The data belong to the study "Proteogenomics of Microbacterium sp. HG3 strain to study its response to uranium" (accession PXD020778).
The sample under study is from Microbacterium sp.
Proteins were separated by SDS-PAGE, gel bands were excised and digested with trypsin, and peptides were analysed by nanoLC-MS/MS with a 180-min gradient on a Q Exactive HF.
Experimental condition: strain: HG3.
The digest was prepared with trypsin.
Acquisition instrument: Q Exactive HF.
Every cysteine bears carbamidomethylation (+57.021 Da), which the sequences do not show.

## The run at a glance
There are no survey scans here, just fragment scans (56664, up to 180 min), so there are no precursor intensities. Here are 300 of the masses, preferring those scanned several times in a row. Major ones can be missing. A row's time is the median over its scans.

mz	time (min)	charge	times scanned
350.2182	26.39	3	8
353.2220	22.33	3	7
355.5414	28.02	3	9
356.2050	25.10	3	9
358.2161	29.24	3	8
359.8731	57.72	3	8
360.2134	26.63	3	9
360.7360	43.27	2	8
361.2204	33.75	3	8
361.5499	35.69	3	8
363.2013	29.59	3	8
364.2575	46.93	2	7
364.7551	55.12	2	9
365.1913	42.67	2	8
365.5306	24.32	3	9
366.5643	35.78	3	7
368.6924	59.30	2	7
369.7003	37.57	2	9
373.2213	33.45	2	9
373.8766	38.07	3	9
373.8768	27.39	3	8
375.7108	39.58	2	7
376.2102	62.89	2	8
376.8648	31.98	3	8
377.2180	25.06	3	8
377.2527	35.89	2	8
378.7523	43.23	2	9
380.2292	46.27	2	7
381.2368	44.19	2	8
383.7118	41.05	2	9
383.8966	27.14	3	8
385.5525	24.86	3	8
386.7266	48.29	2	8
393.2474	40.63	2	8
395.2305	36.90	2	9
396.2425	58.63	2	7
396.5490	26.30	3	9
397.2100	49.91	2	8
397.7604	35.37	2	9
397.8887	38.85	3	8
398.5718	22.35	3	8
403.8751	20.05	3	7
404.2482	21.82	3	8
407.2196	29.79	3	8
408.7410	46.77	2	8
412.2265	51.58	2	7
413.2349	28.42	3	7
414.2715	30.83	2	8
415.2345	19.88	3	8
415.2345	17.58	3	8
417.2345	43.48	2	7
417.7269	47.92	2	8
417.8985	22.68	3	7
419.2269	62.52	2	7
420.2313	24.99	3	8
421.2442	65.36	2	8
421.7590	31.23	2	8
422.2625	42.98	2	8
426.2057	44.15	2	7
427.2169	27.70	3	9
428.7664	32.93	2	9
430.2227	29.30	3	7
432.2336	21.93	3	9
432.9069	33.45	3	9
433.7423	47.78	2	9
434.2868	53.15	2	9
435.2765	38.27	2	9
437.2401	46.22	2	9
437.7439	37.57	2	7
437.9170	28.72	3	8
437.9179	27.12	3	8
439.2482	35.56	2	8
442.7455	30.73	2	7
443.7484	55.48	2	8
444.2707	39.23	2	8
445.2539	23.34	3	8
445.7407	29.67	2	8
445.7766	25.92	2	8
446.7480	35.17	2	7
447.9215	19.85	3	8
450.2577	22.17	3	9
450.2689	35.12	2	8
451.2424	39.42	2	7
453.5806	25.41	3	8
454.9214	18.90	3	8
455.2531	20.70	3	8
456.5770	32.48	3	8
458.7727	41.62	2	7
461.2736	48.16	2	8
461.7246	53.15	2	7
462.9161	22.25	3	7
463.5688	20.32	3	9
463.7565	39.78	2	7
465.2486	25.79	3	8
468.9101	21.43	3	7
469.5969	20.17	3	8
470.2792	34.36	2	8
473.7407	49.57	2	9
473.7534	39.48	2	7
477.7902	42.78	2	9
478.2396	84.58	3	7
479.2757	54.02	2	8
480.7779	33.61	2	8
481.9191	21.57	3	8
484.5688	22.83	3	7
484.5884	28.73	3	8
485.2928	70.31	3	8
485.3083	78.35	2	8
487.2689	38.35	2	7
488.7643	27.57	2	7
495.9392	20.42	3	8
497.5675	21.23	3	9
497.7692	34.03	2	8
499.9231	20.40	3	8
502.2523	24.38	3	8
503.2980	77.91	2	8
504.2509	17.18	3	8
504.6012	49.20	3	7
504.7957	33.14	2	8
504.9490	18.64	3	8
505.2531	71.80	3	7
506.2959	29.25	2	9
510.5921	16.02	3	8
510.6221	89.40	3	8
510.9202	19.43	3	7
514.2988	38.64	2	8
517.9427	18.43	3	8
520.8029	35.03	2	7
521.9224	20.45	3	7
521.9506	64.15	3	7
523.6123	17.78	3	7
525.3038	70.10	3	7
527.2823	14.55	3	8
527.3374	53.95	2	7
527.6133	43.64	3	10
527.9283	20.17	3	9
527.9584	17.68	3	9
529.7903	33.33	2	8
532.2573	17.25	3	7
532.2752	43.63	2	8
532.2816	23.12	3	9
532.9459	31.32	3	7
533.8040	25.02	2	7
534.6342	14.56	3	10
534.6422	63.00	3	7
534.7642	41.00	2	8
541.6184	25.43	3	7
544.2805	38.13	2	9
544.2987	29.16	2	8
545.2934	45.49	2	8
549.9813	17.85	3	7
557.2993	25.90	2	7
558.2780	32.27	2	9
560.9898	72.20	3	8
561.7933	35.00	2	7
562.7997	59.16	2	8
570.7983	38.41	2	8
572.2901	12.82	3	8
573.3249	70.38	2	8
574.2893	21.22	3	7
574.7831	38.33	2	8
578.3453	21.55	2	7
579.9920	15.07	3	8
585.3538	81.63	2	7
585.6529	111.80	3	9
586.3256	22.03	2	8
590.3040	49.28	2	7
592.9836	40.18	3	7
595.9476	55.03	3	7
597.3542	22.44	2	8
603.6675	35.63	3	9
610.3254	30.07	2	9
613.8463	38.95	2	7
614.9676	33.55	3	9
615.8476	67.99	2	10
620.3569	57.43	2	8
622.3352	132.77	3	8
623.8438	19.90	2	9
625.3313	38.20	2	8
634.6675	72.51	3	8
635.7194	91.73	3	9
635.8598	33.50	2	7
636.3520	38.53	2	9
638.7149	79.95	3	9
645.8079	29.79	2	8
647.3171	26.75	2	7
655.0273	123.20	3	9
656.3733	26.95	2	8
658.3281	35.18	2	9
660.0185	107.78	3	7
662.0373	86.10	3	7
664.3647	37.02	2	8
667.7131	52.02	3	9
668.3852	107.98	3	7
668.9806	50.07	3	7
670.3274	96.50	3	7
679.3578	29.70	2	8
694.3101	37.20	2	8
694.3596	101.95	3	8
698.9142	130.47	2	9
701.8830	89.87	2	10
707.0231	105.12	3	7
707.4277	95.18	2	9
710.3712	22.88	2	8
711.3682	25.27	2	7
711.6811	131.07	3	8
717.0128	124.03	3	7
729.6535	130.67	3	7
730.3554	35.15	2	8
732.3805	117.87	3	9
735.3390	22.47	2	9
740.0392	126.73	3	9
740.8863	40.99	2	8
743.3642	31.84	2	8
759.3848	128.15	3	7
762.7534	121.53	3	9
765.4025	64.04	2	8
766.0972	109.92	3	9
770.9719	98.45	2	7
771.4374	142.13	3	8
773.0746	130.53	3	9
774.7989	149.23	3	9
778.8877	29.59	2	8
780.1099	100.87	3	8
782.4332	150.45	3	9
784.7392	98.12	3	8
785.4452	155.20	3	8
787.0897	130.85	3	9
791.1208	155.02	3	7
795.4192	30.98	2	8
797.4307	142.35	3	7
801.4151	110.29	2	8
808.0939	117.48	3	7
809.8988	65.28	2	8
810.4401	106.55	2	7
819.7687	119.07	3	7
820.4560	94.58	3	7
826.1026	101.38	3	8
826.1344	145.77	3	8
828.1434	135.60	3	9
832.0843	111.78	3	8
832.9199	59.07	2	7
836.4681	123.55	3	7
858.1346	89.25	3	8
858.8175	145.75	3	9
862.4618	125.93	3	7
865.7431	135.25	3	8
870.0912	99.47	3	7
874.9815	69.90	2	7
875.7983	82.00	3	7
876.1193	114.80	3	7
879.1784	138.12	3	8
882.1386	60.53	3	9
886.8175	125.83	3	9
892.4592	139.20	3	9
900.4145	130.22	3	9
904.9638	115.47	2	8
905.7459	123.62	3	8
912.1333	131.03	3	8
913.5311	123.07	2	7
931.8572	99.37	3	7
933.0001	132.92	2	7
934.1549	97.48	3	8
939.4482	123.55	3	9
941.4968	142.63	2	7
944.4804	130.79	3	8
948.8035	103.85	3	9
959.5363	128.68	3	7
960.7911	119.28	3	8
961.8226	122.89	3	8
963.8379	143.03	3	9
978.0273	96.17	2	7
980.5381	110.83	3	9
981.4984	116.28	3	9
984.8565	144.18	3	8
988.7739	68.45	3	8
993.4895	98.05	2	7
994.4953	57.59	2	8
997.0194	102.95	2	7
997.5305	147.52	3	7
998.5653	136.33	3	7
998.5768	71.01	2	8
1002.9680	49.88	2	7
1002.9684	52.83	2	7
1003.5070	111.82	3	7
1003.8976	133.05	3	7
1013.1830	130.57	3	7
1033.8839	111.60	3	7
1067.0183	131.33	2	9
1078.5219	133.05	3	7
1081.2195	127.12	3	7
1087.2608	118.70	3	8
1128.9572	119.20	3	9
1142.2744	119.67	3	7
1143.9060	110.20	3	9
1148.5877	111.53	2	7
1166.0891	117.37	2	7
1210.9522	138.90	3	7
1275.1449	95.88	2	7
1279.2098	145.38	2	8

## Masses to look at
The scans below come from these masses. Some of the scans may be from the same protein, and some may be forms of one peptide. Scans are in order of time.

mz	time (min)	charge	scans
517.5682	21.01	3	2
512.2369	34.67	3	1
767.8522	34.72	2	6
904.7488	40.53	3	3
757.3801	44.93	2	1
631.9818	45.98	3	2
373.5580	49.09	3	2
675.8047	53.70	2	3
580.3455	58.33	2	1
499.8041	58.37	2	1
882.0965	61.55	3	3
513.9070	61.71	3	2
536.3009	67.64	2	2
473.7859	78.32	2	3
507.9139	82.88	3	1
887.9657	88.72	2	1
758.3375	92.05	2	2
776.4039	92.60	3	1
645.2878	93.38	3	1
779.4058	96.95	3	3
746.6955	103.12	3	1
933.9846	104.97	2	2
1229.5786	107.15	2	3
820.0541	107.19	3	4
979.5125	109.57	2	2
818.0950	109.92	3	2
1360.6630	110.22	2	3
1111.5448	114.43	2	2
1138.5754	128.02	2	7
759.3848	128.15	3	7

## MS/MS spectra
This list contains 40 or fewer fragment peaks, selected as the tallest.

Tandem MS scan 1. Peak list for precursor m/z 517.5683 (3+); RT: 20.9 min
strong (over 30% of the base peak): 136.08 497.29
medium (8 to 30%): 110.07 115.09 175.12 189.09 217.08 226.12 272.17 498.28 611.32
Proposed peptide: TDVEM(ox)ANYNPQPR
Match probability: 90%
Explained peaks:
imm. Y	136.08
y1	175.12
a2	189.09
b2	217.08
internal PQ	226.12
y2	272.17
y4	497.29

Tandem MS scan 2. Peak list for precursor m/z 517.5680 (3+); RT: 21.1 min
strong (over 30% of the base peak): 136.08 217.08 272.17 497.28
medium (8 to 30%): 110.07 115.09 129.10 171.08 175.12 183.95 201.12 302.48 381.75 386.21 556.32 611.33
The same precursor as scan 1 and at about the same time. The peaks in common include scan 1's b2, y1, y2 and y4.
Proposed peptide: TDVEM(ox)ANYNPQPR
Match probability: 90%
Explained peaks:
imm. Y	136.08
y1	175.12
b2	217.08
y2	272.17
y4	497.28
y5	611.33

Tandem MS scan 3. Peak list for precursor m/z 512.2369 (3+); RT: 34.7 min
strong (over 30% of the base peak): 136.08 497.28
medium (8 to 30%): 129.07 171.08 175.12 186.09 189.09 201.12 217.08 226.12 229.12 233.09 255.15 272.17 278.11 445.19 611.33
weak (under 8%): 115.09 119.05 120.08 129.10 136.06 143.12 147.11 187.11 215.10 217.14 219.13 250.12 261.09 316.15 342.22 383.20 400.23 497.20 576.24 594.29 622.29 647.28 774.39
Compared with scan 2, the neutral mass is about 15.99 Da lighter. Shared peaks include that scan's b2, y1, y2, y4 and y5.
Proposed peptide: TDVEMANYNPQPR
Match probability: 99%
Explained peaks:
imm. Y	136.08
y1	175.12
internal AN	186.09
internal DV-CO	187.11
a2	189.09
internal VE-CO	201.12
internal DV	215.10
b2	217.08
internal PQ	226.12
internal VE	229.12
internal EM-CO	233.09
internal NY-CO	250.12
y2-NH3	255.15
internal EM	261.09
y2	272.17
internal NY	278.11
b3	316.15
y3-NH3	383.20
y3	400.23
b4	445.19
y4	497.28
b5	576.24
y5-NH3	594.29
y5	611.33
y6	774.39

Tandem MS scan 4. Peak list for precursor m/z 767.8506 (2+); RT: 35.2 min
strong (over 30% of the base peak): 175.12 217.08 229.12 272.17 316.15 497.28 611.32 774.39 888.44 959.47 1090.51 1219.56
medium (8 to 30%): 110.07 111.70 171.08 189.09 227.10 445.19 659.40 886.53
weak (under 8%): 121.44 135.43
Same neutral mass as scan 3, at another charge. The peaks in common include scan 3's b2, b3, b4, y1, y2, y4, y5 and y6.
Proposed peptide: TDVEMANYNPQPR
Match probability: 99%
Explained peaks:
y1	175.12
a2	189.09
b2	217.08
internal VE	229.12
y2	272.17
b3	316.15
b4	445.19
y4	497.28
y5	611.32
y6	774.39
y7	888.44
y8	959.47
y9	1090.51
y10	1219.56

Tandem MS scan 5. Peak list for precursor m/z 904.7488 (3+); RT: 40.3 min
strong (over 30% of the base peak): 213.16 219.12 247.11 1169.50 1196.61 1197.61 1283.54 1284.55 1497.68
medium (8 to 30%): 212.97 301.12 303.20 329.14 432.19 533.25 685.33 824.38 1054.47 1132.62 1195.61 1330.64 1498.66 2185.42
Proposed peptide: no confident match

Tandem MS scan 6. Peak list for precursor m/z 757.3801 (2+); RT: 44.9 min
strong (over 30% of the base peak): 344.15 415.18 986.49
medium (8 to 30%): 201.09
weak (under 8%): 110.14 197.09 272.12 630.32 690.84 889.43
Proposed peptide: (ac)-TAEALPASTPQTER
Match probability: 90%
Explained peaks:
b2-H2O	197.09
internal AE	201.09
b3	344.15
b4	415.18
y5	630.32
y9	986.49

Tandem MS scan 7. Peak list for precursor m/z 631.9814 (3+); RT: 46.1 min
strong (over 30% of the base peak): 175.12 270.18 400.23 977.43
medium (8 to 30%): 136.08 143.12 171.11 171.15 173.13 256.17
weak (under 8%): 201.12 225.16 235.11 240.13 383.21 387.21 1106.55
Proposed peptide: LGVVAYGEKGEEFDPQR
Match probability: 90%
Explained peaks:
imm. Y	136.08
a2	143.12
b2	171.11
y1	175.12
internal AY	235.11
b3	270.18
y3-NH3	383.21
y3	400.23
y8	977.43

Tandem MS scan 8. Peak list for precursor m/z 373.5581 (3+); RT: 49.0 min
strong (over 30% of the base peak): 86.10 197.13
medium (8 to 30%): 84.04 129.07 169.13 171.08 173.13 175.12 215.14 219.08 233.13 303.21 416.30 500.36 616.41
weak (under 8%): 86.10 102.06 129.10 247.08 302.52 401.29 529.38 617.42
Proposed peptide: EIM(ox)LSLLKR
Match probability: 99%
Source protein: Pyruvate dehydrogenase (Acetyl-transferring), homodimeric type (aceE, A0ACD4BAR4, Microbacterium maritypicum)
Explained peaks:
imm. E-H2O	84.04
imm. L/I	86.10
a1	102.06
y1	175.12
a2	215.14
y2	303.21
y3	416.30
y4	529.38
y5	616.41

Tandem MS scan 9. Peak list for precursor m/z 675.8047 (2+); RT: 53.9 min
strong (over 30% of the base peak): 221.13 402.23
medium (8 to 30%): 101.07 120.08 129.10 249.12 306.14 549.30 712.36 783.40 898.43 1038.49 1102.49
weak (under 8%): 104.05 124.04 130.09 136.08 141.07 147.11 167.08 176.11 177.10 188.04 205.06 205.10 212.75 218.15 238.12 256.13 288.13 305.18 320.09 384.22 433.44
Proposed peptide: TFGM(ox)DAYFPSAK
Match probability: 99%
Source protein: Pyruvate dehydrogenase (Acetyl-transferring), homodimeric type (aceE, A0ACD4BAR4, Microbacterium maritypicum)
Explained peaks:
imm. M	104.05
imm. F	120.08
y1-H2O	129.10
y1-NH3	130.09
imm. Y	136.08
y1	147.11
internal FG-CO	177.10
internal GM(ox)	205.06
internal FG	205.10
y2	218.15
a2	221.13
internal PSA-H2O	238.12
b2	249.12
internal PSA	256.13
b3-H2O	288.13
y3	305.18
b3	306.14
internal GM(ox)D	320.09
y4-H2O	384.22
y4	402.23
y5	549.30
y6	712.36
y7	783.40
y8	898.43
y10-CH4SO	1038.49
y10	1102.49

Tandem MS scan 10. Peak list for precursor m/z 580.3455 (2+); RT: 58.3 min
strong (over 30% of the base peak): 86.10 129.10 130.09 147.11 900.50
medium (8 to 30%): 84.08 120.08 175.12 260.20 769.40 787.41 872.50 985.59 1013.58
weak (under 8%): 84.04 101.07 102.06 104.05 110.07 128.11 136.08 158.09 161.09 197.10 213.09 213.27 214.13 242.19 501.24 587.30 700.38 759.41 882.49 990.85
Proposed peptide: GREIMLSLLK
Match probability: 99%
Source protein: Pyruvate dehydrogenase (Acetyl-transferring), homodimeric type (aceE, A0ACD4BAR4, Microbacterium maritypicum)
Explained peaks:
imm. E-H2O	84.04
imm. K-NH3	84.08
imm. L/I	86.10
imm. E	102.06
imm. M	104.05
y1-H2O	129.10
y1-NH3	130.09
y1	147.11
b2-NH3	197.10
b2	214.13
y2-H2O	242.19
y2	260.20
b5	587.30
b6	700.38
b7-H2O	769.40
b7	787.41
a8	872.50
b8-H2O	882.49
b8	900.50
a9	985.59
b9	1013.58

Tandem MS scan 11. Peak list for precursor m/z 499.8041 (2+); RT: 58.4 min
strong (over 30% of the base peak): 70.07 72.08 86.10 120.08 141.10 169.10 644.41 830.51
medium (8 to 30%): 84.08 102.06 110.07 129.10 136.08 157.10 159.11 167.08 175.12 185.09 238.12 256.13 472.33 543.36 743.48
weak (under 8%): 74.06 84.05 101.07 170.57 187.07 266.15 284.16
Proposed peptide: APSVTALLAR
Match probability: 99%
Explained peaks:
imm. P	70.07
imm. V	72.08
imm. T	74.06
imm. L/I	86.10
a2	141.10
internal PS-CO	157.10
internal PS-H2O	167.08
b2	169.10
y1	175.12
internal PS	185.09
b3-H2O	238.12
b3	256.13
internal PSV-H2O	266.15
internal PSV	284.16
y4	472.33
y5	543.36
y6	644.41
y7	743.48
y8	830.51

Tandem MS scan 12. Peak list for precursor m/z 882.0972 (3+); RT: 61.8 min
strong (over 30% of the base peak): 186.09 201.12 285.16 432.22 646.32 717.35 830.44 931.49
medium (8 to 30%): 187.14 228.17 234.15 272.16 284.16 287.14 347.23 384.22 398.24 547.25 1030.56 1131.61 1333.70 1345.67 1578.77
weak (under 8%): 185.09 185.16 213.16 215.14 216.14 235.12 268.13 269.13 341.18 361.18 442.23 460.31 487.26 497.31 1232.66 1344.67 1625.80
Proposed peptide: TVASQMSDAKYETTTVTIAVDAGER
Match probability: 99%
Explained peaks:
internal TI-CO	187.14
b2	201.12
internal TI	215.14
b3	272.16
y2-NH3	287.14
b4-H2O	341.18
y3	361.18
y4	432.22
b5	487.26
y5	547.25
y6	646.32
y7	717.35
y8	830.44
y9	931.49
y10	1030.56
y11	1131.61
y12	1232.66
y13	1333.70
y15	1625.80
Apparently also in the isolation window: GQVIVKPGSVTPHTDFEGTAYILSK [z=3] - b2 186.09, y2 234.15, b3 285.16, y3 347.23, b4 398.24, y4 460.31, b5 497.31, y12 1344.67

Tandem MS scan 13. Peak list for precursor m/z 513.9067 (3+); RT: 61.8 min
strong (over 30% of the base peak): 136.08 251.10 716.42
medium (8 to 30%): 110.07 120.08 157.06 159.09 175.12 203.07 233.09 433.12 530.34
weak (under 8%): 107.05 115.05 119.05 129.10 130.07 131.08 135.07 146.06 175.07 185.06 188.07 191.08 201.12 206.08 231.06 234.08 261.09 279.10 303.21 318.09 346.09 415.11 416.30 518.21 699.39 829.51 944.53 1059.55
Proposed peptide: DYSDDDIWNLKR
Match probability: 99%
Source protein: Pyruvate dehydrogenase (Acetyl-transferring), homodimeric type (aceE, A0ACD4BAR4, Microbacterium maritypicum)
Explained peaks:
imm. Y	136.08
imm. W	159.09
internal SD-CO	175.07
y1	175.12
internal SD-H2O	185.06
internal SD	203.07
internal DD	231.06
a2	251.10
b2-H2O	261.09
b2	279.10
y2	303.21
internal SDD	318.09
internal DDD	346.09
y3	416.30
internal SDDD	433.12
y4	530.34
y5-NH3	699.39
y5	716.42
y6	829.51
y7	944.53
y8	1059.55

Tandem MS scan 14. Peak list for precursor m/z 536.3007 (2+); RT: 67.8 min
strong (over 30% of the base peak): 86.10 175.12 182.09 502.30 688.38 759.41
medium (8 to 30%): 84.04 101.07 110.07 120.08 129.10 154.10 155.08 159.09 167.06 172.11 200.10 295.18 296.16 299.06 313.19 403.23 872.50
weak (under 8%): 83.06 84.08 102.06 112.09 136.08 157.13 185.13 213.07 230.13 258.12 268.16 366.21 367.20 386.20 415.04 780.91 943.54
Proposed peptide: QALAWVIDR
Match probability: 99%
Source protein: ABC transporter substrate-binding protein (NMQ05_01785, A0ACD4B7I7, Microbacterium maritypicum)
Explained peaks:
imm. Q-NH3	84.04
imm. L/I	86.10
a1	101.07
imm. R-NH3	112.09
internal AL-CO	157.13
imm. W	159.09
a2	172.11
y1	175.12
b2-H2O	182.09
internal AL	185.13
b2	200.10
internal AW-CO	230.13
internal AW	258.12
b3-H2O	295.18
b3-NH3	296.16
b3	313.19
b4-H2O	366.21
b4-NH3	367.20
y3-NH3	386.20
y3	403.23
y4	502.30
y5	688.38
y6	759.41
y7	872.50
y8	943.54

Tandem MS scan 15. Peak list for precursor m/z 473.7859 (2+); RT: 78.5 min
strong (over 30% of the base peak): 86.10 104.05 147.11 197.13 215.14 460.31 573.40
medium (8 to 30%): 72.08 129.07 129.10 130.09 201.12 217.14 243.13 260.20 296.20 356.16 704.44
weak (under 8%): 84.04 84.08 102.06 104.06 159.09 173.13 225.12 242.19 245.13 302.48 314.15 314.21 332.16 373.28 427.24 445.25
Proposed peptide: EIMLSLLK
Match probability: 99%
Source protein: Pyruvate dehydrogenase (Acetyl-transferring), homodimeric type (aceE, A0ACD4BAR4, Microbacterium maritypicum)
Explained peaks:
imm. E-H2O	84.04
imm. K-NH3	84.08
imm. L/I	86.10
a1	102.06
imm. M	104.05
y1-H2O	129.10
y1-NH3	130.09
y1	147.11
internal LS-CO	173.13
internal LS	201.12
a2	215.14
internal IM-CO	217.14
b2-H2O	225.12
y2-H2O	242.19
b2	243.13
internal IM	245.13
y2	260.20
internal LSL-H2O	296.20
internal MLS-H2O	314.15
internal LSL	314.21
internal MLS	332.16
b3-H2O	356.16
y3	373.28
internal IMLS	445.25
y4	460.31
y5	573.40
y6	704.44

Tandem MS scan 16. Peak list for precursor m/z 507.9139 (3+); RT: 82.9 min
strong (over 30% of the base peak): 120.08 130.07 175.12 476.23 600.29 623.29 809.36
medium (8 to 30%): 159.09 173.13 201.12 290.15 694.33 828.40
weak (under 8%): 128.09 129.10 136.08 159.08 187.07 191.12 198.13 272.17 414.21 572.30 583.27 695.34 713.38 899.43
Proposed peptide: QREWLDAFWDR
Match probability: 99%
Explained peaks:
imm. F	120.08
internal DA-CO	159.08
imm. W	159.09
y1	175.12
internal DA	187.07
y2	290.15
b3	414.21
y3	476.23
a4	572.30
b4-NH3	583.27
b4	600.29
y4	623.29
y5	694.33
b5	713.38
y6	809.36
b6	828.40
b7	899.43

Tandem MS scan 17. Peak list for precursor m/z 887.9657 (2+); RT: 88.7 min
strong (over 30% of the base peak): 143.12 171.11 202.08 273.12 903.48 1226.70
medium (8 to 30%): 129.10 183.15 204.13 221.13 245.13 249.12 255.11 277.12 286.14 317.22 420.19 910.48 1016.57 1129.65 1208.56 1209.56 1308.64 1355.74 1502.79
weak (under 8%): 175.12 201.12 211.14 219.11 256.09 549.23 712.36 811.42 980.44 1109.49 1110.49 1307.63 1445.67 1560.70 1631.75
Proposed peptide: NSAFEPILGDESVVLGK
Match probability: 99%
Explained peaks:
y1-H2O	129.10
internal PI-CO	183.15
b2	202.08
y2	204.13
internal PI	211.14
internal AF	219.11
a3	245.13
internal FE-CO	249.12
b3-H2O	255.11
b3-NH3	256.09
b3	273.12
internal FE	277.12
y3	317.22
b4	420.19
b5	549.23
y9	903.48
y10	1016.57
y11	1129.65
y12	1226.70
y13	1355.74
Apparently also in the isolation window: VADSGMTVAVVADHVVETENEFNAR [z=3] - b2 171.11, y1 175.12, b3 286.14, y9 1109.49, y10 1208.56, y11 1307.63

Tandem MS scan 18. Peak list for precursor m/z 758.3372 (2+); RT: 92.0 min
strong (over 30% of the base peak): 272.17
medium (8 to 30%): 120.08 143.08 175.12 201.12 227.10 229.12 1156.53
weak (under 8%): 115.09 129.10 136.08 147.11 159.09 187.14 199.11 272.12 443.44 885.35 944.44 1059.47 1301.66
Proposed peptide: IDMPDWGGWADPR
Match probability: 99%
Source protein: ABC transporter substrate-binding protein (NMQ05_01785, A0ACD4B7I7, Microbacterium maritypicum)
Explained peaks:
imm. W	159.09
y1	175.12
a2	201.12
b2	229.12
y2	272.17
y8	944.44
y9	1059.47
y10	1156.53

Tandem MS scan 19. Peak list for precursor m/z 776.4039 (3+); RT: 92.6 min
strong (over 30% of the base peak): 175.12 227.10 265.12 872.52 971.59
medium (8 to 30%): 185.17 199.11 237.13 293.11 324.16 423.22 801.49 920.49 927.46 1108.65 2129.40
Proposed peptide: EYPPEVYGGAGVHVAELVTALR
Match probability: 90%
Explained peaks:
y1	175.12
internal PE	227.10
internal VH	237.13
a2	265.12
b2	293.11
internal PPE	324.16
internal PPEV	423.22
y7	801.49
y8	872.52
y9	971.59
y10	1108.65

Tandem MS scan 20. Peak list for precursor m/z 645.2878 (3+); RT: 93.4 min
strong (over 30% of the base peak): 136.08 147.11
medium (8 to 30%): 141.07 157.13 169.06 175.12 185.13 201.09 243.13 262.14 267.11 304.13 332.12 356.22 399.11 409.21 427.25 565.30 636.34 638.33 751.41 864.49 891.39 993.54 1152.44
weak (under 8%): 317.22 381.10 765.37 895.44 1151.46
Proposed peptide: none found

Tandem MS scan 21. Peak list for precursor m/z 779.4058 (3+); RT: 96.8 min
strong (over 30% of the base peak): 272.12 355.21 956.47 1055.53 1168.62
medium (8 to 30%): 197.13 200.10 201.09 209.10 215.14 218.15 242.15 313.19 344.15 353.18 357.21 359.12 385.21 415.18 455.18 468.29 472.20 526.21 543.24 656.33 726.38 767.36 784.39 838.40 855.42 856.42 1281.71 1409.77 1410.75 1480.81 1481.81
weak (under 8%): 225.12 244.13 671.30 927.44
Proposed peptide: AAEIQDDLAQILVTEEEIHAK
Match probability: 99%
Explained peaks:
internal AQ	200.10
internal AE	201.09
internal HA	209.10
y2	218.15
internal IQ	242.15
a3	244.13
b3	272.12
internal LAQ	313.19
internal DDL	344.15
y3	355.21
a4	357.21
internal QDD	359.12
b4	385.21
internal DDLA	415.18
y4	468.29
internal IQDD	472.20
y6	726.38
b8-H2O	838.40
y7	855.42
b8	856.42
b9	927.44
y8	956.47
y9	1055.53
y10	1168.62
y11	1281.71
y12	1409.77
y13	1480.81
y13 M+1	1481.81

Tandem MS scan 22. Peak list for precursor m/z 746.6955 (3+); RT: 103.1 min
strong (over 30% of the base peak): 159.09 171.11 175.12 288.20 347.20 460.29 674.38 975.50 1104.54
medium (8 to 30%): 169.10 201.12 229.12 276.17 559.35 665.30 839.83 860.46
Proposed peptide: AAFDLM(ox)PTATVEDWDVIATR
Match probability: 99%
Explained peaks:
imm. W	159.09
y1	175.12
internal TV	201.12
internal DL	229.12
y2	276.17
y3	347.20
y4	460.29
y5	559.35
b6	665.30
y6	674.38
y7	860.46
y8	975.50
y9	1104.54

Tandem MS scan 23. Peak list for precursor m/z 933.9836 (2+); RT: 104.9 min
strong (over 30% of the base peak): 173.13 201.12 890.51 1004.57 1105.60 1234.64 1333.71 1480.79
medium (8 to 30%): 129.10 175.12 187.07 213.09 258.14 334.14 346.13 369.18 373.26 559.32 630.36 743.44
Proposed peptide: SLGEFVETNFLAADVVR
Match probability: 99%
Explained peaks:
a2	173.13
y1	175.12
internal GE	187.07
b2	201.12
b3	258.14
internal GEF	334.14
b4-H2O	369.18
y3	373.26
y5	559.32
y6	630.36
y7	743.44
y8	890.51
y9	1004.57
y10	1105.60
y11	1234.64
y12	1333.71
y13	1480.79

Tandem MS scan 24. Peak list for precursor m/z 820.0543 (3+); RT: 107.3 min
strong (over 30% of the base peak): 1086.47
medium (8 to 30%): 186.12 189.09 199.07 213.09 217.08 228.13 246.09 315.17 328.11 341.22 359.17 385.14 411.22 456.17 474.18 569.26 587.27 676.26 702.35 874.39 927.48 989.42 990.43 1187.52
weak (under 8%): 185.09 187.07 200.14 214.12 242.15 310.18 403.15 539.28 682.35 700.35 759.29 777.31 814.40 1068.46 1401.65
Proposed peptide: DTEGALLNLMNVTPDGDYQTYK
Match probability: 99%
Source protein: Pyruvate dehydrogenase (Acetyl-transferring), homodimeric type (aceE, A0ACD4BAR4, Microbacterium maritypicum)
Explained peaks:
internal PD-CO	185.09
internal NV-CO	186.12
internal EG	187.07
a2	189.09
b2-H2O	199.07
internal LN-CO	200.14
internal PD	213.09
internal NV	214.12
b2	217.08
internal LN	228.13
internal GAL	242.15
internal MN	246.09
y2	310.18
internal NVT	315.17
b3-H2O	328.11
internal LLN	341.22
internal NLM	359.17
b4-H2O	385.14
b4	403.15
y3	411.22
b5-H2O	456.17
b5	474.18
y4	539.28
b6-H2O	569.26
b6	587.27
internal PDGDYQ	676.26
b7-H2O	682.35
b7	700.35
y5	702.35
b8	814.40
y7	874.39
b9	927.48
y8	989.42
y9-H2O	1068.46
y9	1086.47
y10	1187.52

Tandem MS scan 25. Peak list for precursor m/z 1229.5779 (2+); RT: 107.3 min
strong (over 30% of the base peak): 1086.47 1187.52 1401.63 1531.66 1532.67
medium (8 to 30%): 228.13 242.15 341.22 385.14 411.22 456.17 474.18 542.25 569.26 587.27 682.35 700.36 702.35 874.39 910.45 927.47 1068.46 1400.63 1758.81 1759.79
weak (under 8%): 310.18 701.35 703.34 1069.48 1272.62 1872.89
The same neutral mass as scan 24, in a different charge state and at about the same time. The peaks in common include that scan's b7, b9, y2, y3, y5, y7, y9 and y10.
Proposed peptide: DTEGALLNLMNVTPDGDYQTYK
Match probability: 99%
Source protein: Pyruvate dehydrogenase (Acetyl-transferring), homodimeric type (aceE, A0ACD4BAR4, Microbacterium maritypicum)
Explained peaks:
internal LN	228.13
internal GAL	242.15
y2	310.18
internal LLN	341.22
b4-H2O	385.14
y3	411.22
b5-H2O	456.17
b5	474.18
b6-H2O	569.26
b6	587.27
b7-H2O	682.35
b7	700.36
y5	702.35
y7	874.39
b9-NH3	910.45
b9	927.47
y9-H2O	1068.46
y9	1086.47
y10	1187.52
y12	1400.63
y12 M+1	1401.63
y13	1531.66
y13 M+1	1532.67
y15	1758.81

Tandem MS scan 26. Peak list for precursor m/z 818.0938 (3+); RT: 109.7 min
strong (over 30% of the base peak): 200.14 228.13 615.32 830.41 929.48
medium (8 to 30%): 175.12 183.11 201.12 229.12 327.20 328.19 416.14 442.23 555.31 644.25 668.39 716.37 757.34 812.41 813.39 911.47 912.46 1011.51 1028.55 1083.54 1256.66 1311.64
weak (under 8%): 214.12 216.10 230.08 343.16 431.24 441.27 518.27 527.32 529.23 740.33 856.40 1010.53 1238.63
Proposed peptide: NIVDLINDGEIDIVVNTPSGGAAR
Match probability: 99%
Explained peaks:
y1	175.12
a2	200.14
internal DL-CO	201.12
internal VN	214.12
internal NT	216.10
b2	228.13
internal DL	229.12
internal ND	230.08
b3	327.20
internal IVD	328.19
internal IND	343.16
internal NDGE	416.14
y5	431.24
internal IVDL	441.27
b4	442.23
y6	518.27
a5	527.32
b5	555.31
y7	615.32
b6	668.39
y8	716.37
precursor-NH3 3+	812.41
y9-NH3	813.39
y9	830.41
y10-H2O	911.47
y10-NH3	912.46
y10	929.48
y11-H2O	1010.53
y11-NH3	1011.51
y11	1028.55
b10	1083.54
y13-H2O	1238.63
y13	1256.66
b12	1311.64

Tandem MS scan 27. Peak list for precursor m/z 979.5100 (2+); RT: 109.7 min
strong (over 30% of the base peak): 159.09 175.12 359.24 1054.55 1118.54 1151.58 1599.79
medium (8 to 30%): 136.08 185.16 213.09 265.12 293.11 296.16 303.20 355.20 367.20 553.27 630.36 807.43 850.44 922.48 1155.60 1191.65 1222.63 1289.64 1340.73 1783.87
Proposed peptide: (pyro)-QALAWVIDRDAYVDIAR
Match probability: 90%
Source protein: ABC transporter substrate-binding protein (NMQ05_01785, A0ACD4B7I7, Microbacterium maritypicum)
Explained peaks:
imm. Y	136.08
imm. W	159.09
y1	175.12
b3	296.16
y3	359.24
b4	367.20
b5	553.27
y7	807.43
b10	1151.58
b11	1222.63
y11-NH3	1289.64
b14	1599.79
b16	1783.87

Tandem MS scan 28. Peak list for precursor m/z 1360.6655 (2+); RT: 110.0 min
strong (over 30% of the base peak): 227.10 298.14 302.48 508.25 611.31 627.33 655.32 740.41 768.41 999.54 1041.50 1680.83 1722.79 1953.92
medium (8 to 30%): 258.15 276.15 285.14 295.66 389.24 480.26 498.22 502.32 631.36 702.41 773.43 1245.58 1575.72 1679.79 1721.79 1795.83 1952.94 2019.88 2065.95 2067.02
Proposed peptide: AEGLHFLGTDGFAEEFPEAAELIEK
Match probability: 99%
Explained peaks:
internal PE	227.10
y2-H2O	258.15
y2	276.15
internal HF	285.14
internal PEA	298.14
y3	389.24
a5	480.26
internal PEAAE	498.22
y4	502.32
b5	508.25
internal PEAAEL	611.31
a6	627.33
y5	631.36
b6	655.32
y6	702.41
a7	740.41
b7	768.41
y7	773.43
y9	999.54
b10	1041.50
b12	1245.58
y15	1679.79
b16	1721.79
y18	1952.94

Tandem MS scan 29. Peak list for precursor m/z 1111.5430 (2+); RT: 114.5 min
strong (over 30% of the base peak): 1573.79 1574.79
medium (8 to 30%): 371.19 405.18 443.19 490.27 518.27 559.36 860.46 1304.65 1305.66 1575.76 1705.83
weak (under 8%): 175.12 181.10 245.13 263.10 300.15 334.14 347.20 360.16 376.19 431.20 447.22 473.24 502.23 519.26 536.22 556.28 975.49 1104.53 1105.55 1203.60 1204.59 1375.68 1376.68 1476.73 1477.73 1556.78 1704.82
Compared with scan 22, the neutral mass is about 15.99 Da lighter. The peaks in common include that scan's y1, y3, y5, y7, y8 and y9.
Proposed peptide: AAFDLMPTATVEDWDVIATR
Match probability: 99%
Explained peaks:
y1	175.12
internal AFD	334.14
y3	347.20
internal DLM	360.16
internal PTAT	371.19
internal FDL	376.19
b4	405.18
internal AFDL	447.22
b5	518.27
y5	559.36
y7	860.46
y8	975.49
y9	1104.53
y10	1203.60
y10 M+1	1204.59
y11	1304.65
y11 M+1	1305.66
y12	1375.68
y12 M+1	1376.68
y13	1476.73
y13 M+1	1477.73
y14	1573.79
y15	1704.82

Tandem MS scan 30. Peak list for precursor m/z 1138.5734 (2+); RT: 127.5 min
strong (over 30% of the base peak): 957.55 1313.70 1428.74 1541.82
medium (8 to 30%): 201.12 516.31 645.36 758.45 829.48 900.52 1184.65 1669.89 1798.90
Proposed peptide: ASFTAEQLDENIGAALEEIVR
Match probability: 99%
Explained peaks:
y4	516.31
y5	645.36
y6	758.45
y7	829.48
y8	900.52
y9	957.55
y11	1184.65
y12	1313.70
y13	1428.74
y14	1541.82
y15	1669.89
y16	1798.90

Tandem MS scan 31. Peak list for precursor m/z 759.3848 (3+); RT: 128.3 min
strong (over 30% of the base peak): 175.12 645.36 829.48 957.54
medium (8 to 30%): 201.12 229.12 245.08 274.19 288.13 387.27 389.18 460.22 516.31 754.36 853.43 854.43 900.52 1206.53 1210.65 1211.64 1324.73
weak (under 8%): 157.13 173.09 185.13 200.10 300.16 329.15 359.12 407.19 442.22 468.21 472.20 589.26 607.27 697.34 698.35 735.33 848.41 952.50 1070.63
The same neutral mass as scan 30, at another charge. Shared peaks include scan 30's y4, y5, y7, y8 and y9.
Proposed peptide: ASFTAEQLDENIGAALEEIVR
Match probability: 99%
Explained peaks:
internal AL-CO	157.13
internal TA	173.09
y1	175.12
internal AL	185.13
internal GAA	200.10
internal LD-CO	201.12
internal LD	229.12
internal DE	245.08
y2	274.19
b3-H2O	288.13
internal AEQ	329.15
internal DEN	359.12
y3	387.27
b4-H2O	389.18
b4	407.19
b5-H2O	460.22
internal LDEN	472.20
y4	516.31
b6-H2O	589.26
b6	607.27
y5	645.36
b7	735.33
y7	829.48
b8	848.41
y8	900.52
y9	957.54
y10	1070.63
b11	1206.53

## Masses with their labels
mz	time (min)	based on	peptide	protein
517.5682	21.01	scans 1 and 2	TDVEM(ox)ANYNPQPR	-
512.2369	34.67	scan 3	TDVEMANYNPQPR	-
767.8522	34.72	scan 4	TDVEMANYNPQPR	-
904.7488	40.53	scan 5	unassigned	-
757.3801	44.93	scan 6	(ac)-TAEALPASTPQTER	-
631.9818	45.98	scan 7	LGVVAYGEKGEEFDPQR	-
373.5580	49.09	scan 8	EIM(ox)LSLLKR	aceE
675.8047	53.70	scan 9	TFGM(ox)DAYFPSAK	aceE
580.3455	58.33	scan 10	GREIMLSLLK	aceE
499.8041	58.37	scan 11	APSVTALLAR	-
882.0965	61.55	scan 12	TVASQMSDAKYETTTVTIAVDAGER	-
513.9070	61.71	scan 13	DYSDDDIWNLKR	aceE
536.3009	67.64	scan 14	QALAWVIDR	ABC transporter substrate-binding protein (A0ACD4B7I7)
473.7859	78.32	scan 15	EIMLSLLK	aceE
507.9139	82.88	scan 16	QREWLDAFWDR	-
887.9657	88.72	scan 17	NSAFEPILGDESVVLGK	-
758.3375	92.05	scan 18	IDMPDWGGWADPR	ABC transporter substrate-binding protein (A0ACD4B7I7)
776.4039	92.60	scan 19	EYPPEVYGGAGVHVAELVTALR	-
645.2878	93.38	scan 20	unassigned	-
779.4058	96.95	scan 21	AAEIQDDLAQILVTEEEIHAK	-
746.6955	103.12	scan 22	AAFDLM(ox)PTATVEDWDVIATR	-
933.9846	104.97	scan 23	SLGEFVETNFLAADVVR	-
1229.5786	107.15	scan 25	DTEGALLNLMNVTPDGDYQTYK	aceE
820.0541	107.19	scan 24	DTEGALLNLMNVTPDGDYQTYK	aceE
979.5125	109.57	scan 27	(pyro)-QALAWVIDRDAYVDIAR	ABC transporter substrate-binding protein (A0ACD4B7I7)
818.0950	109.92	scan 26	NIVDLINDGEIDIVVNTPSGGAAR	-
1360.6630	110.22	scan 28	AEGLHFLGTDGFAEEFPEAAELIEK	-
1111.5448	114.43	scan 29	AAFDLMPTATVEDWDVIATR	-
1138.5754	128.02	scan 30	ASFTAEQLDENIGAALEEIVR	-
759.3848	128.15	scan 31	ASFTAEQLDENIGAALEEIVR	-

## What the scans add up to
- Scans 8, 9, 10, 13, 15, 24 and 25: 6 peptides of Pyruvate dehydrogenase (Acetyl-transferring), homodimeric type (aceE, A0ACD4BAR4, Microbacterium maritypicum). These scans cover residues 40-50, 314-335, 359-370 and 538-549 of its 908 residues.
- Scans 14, 18 and 27: 3 peptides of ABC transporter substrate-binding protein (NMQ05_01785, A0ACD4B7I7, Microbacterium maritypicum). These scans cover residues 300-316 and 411-423 of its 553 residues.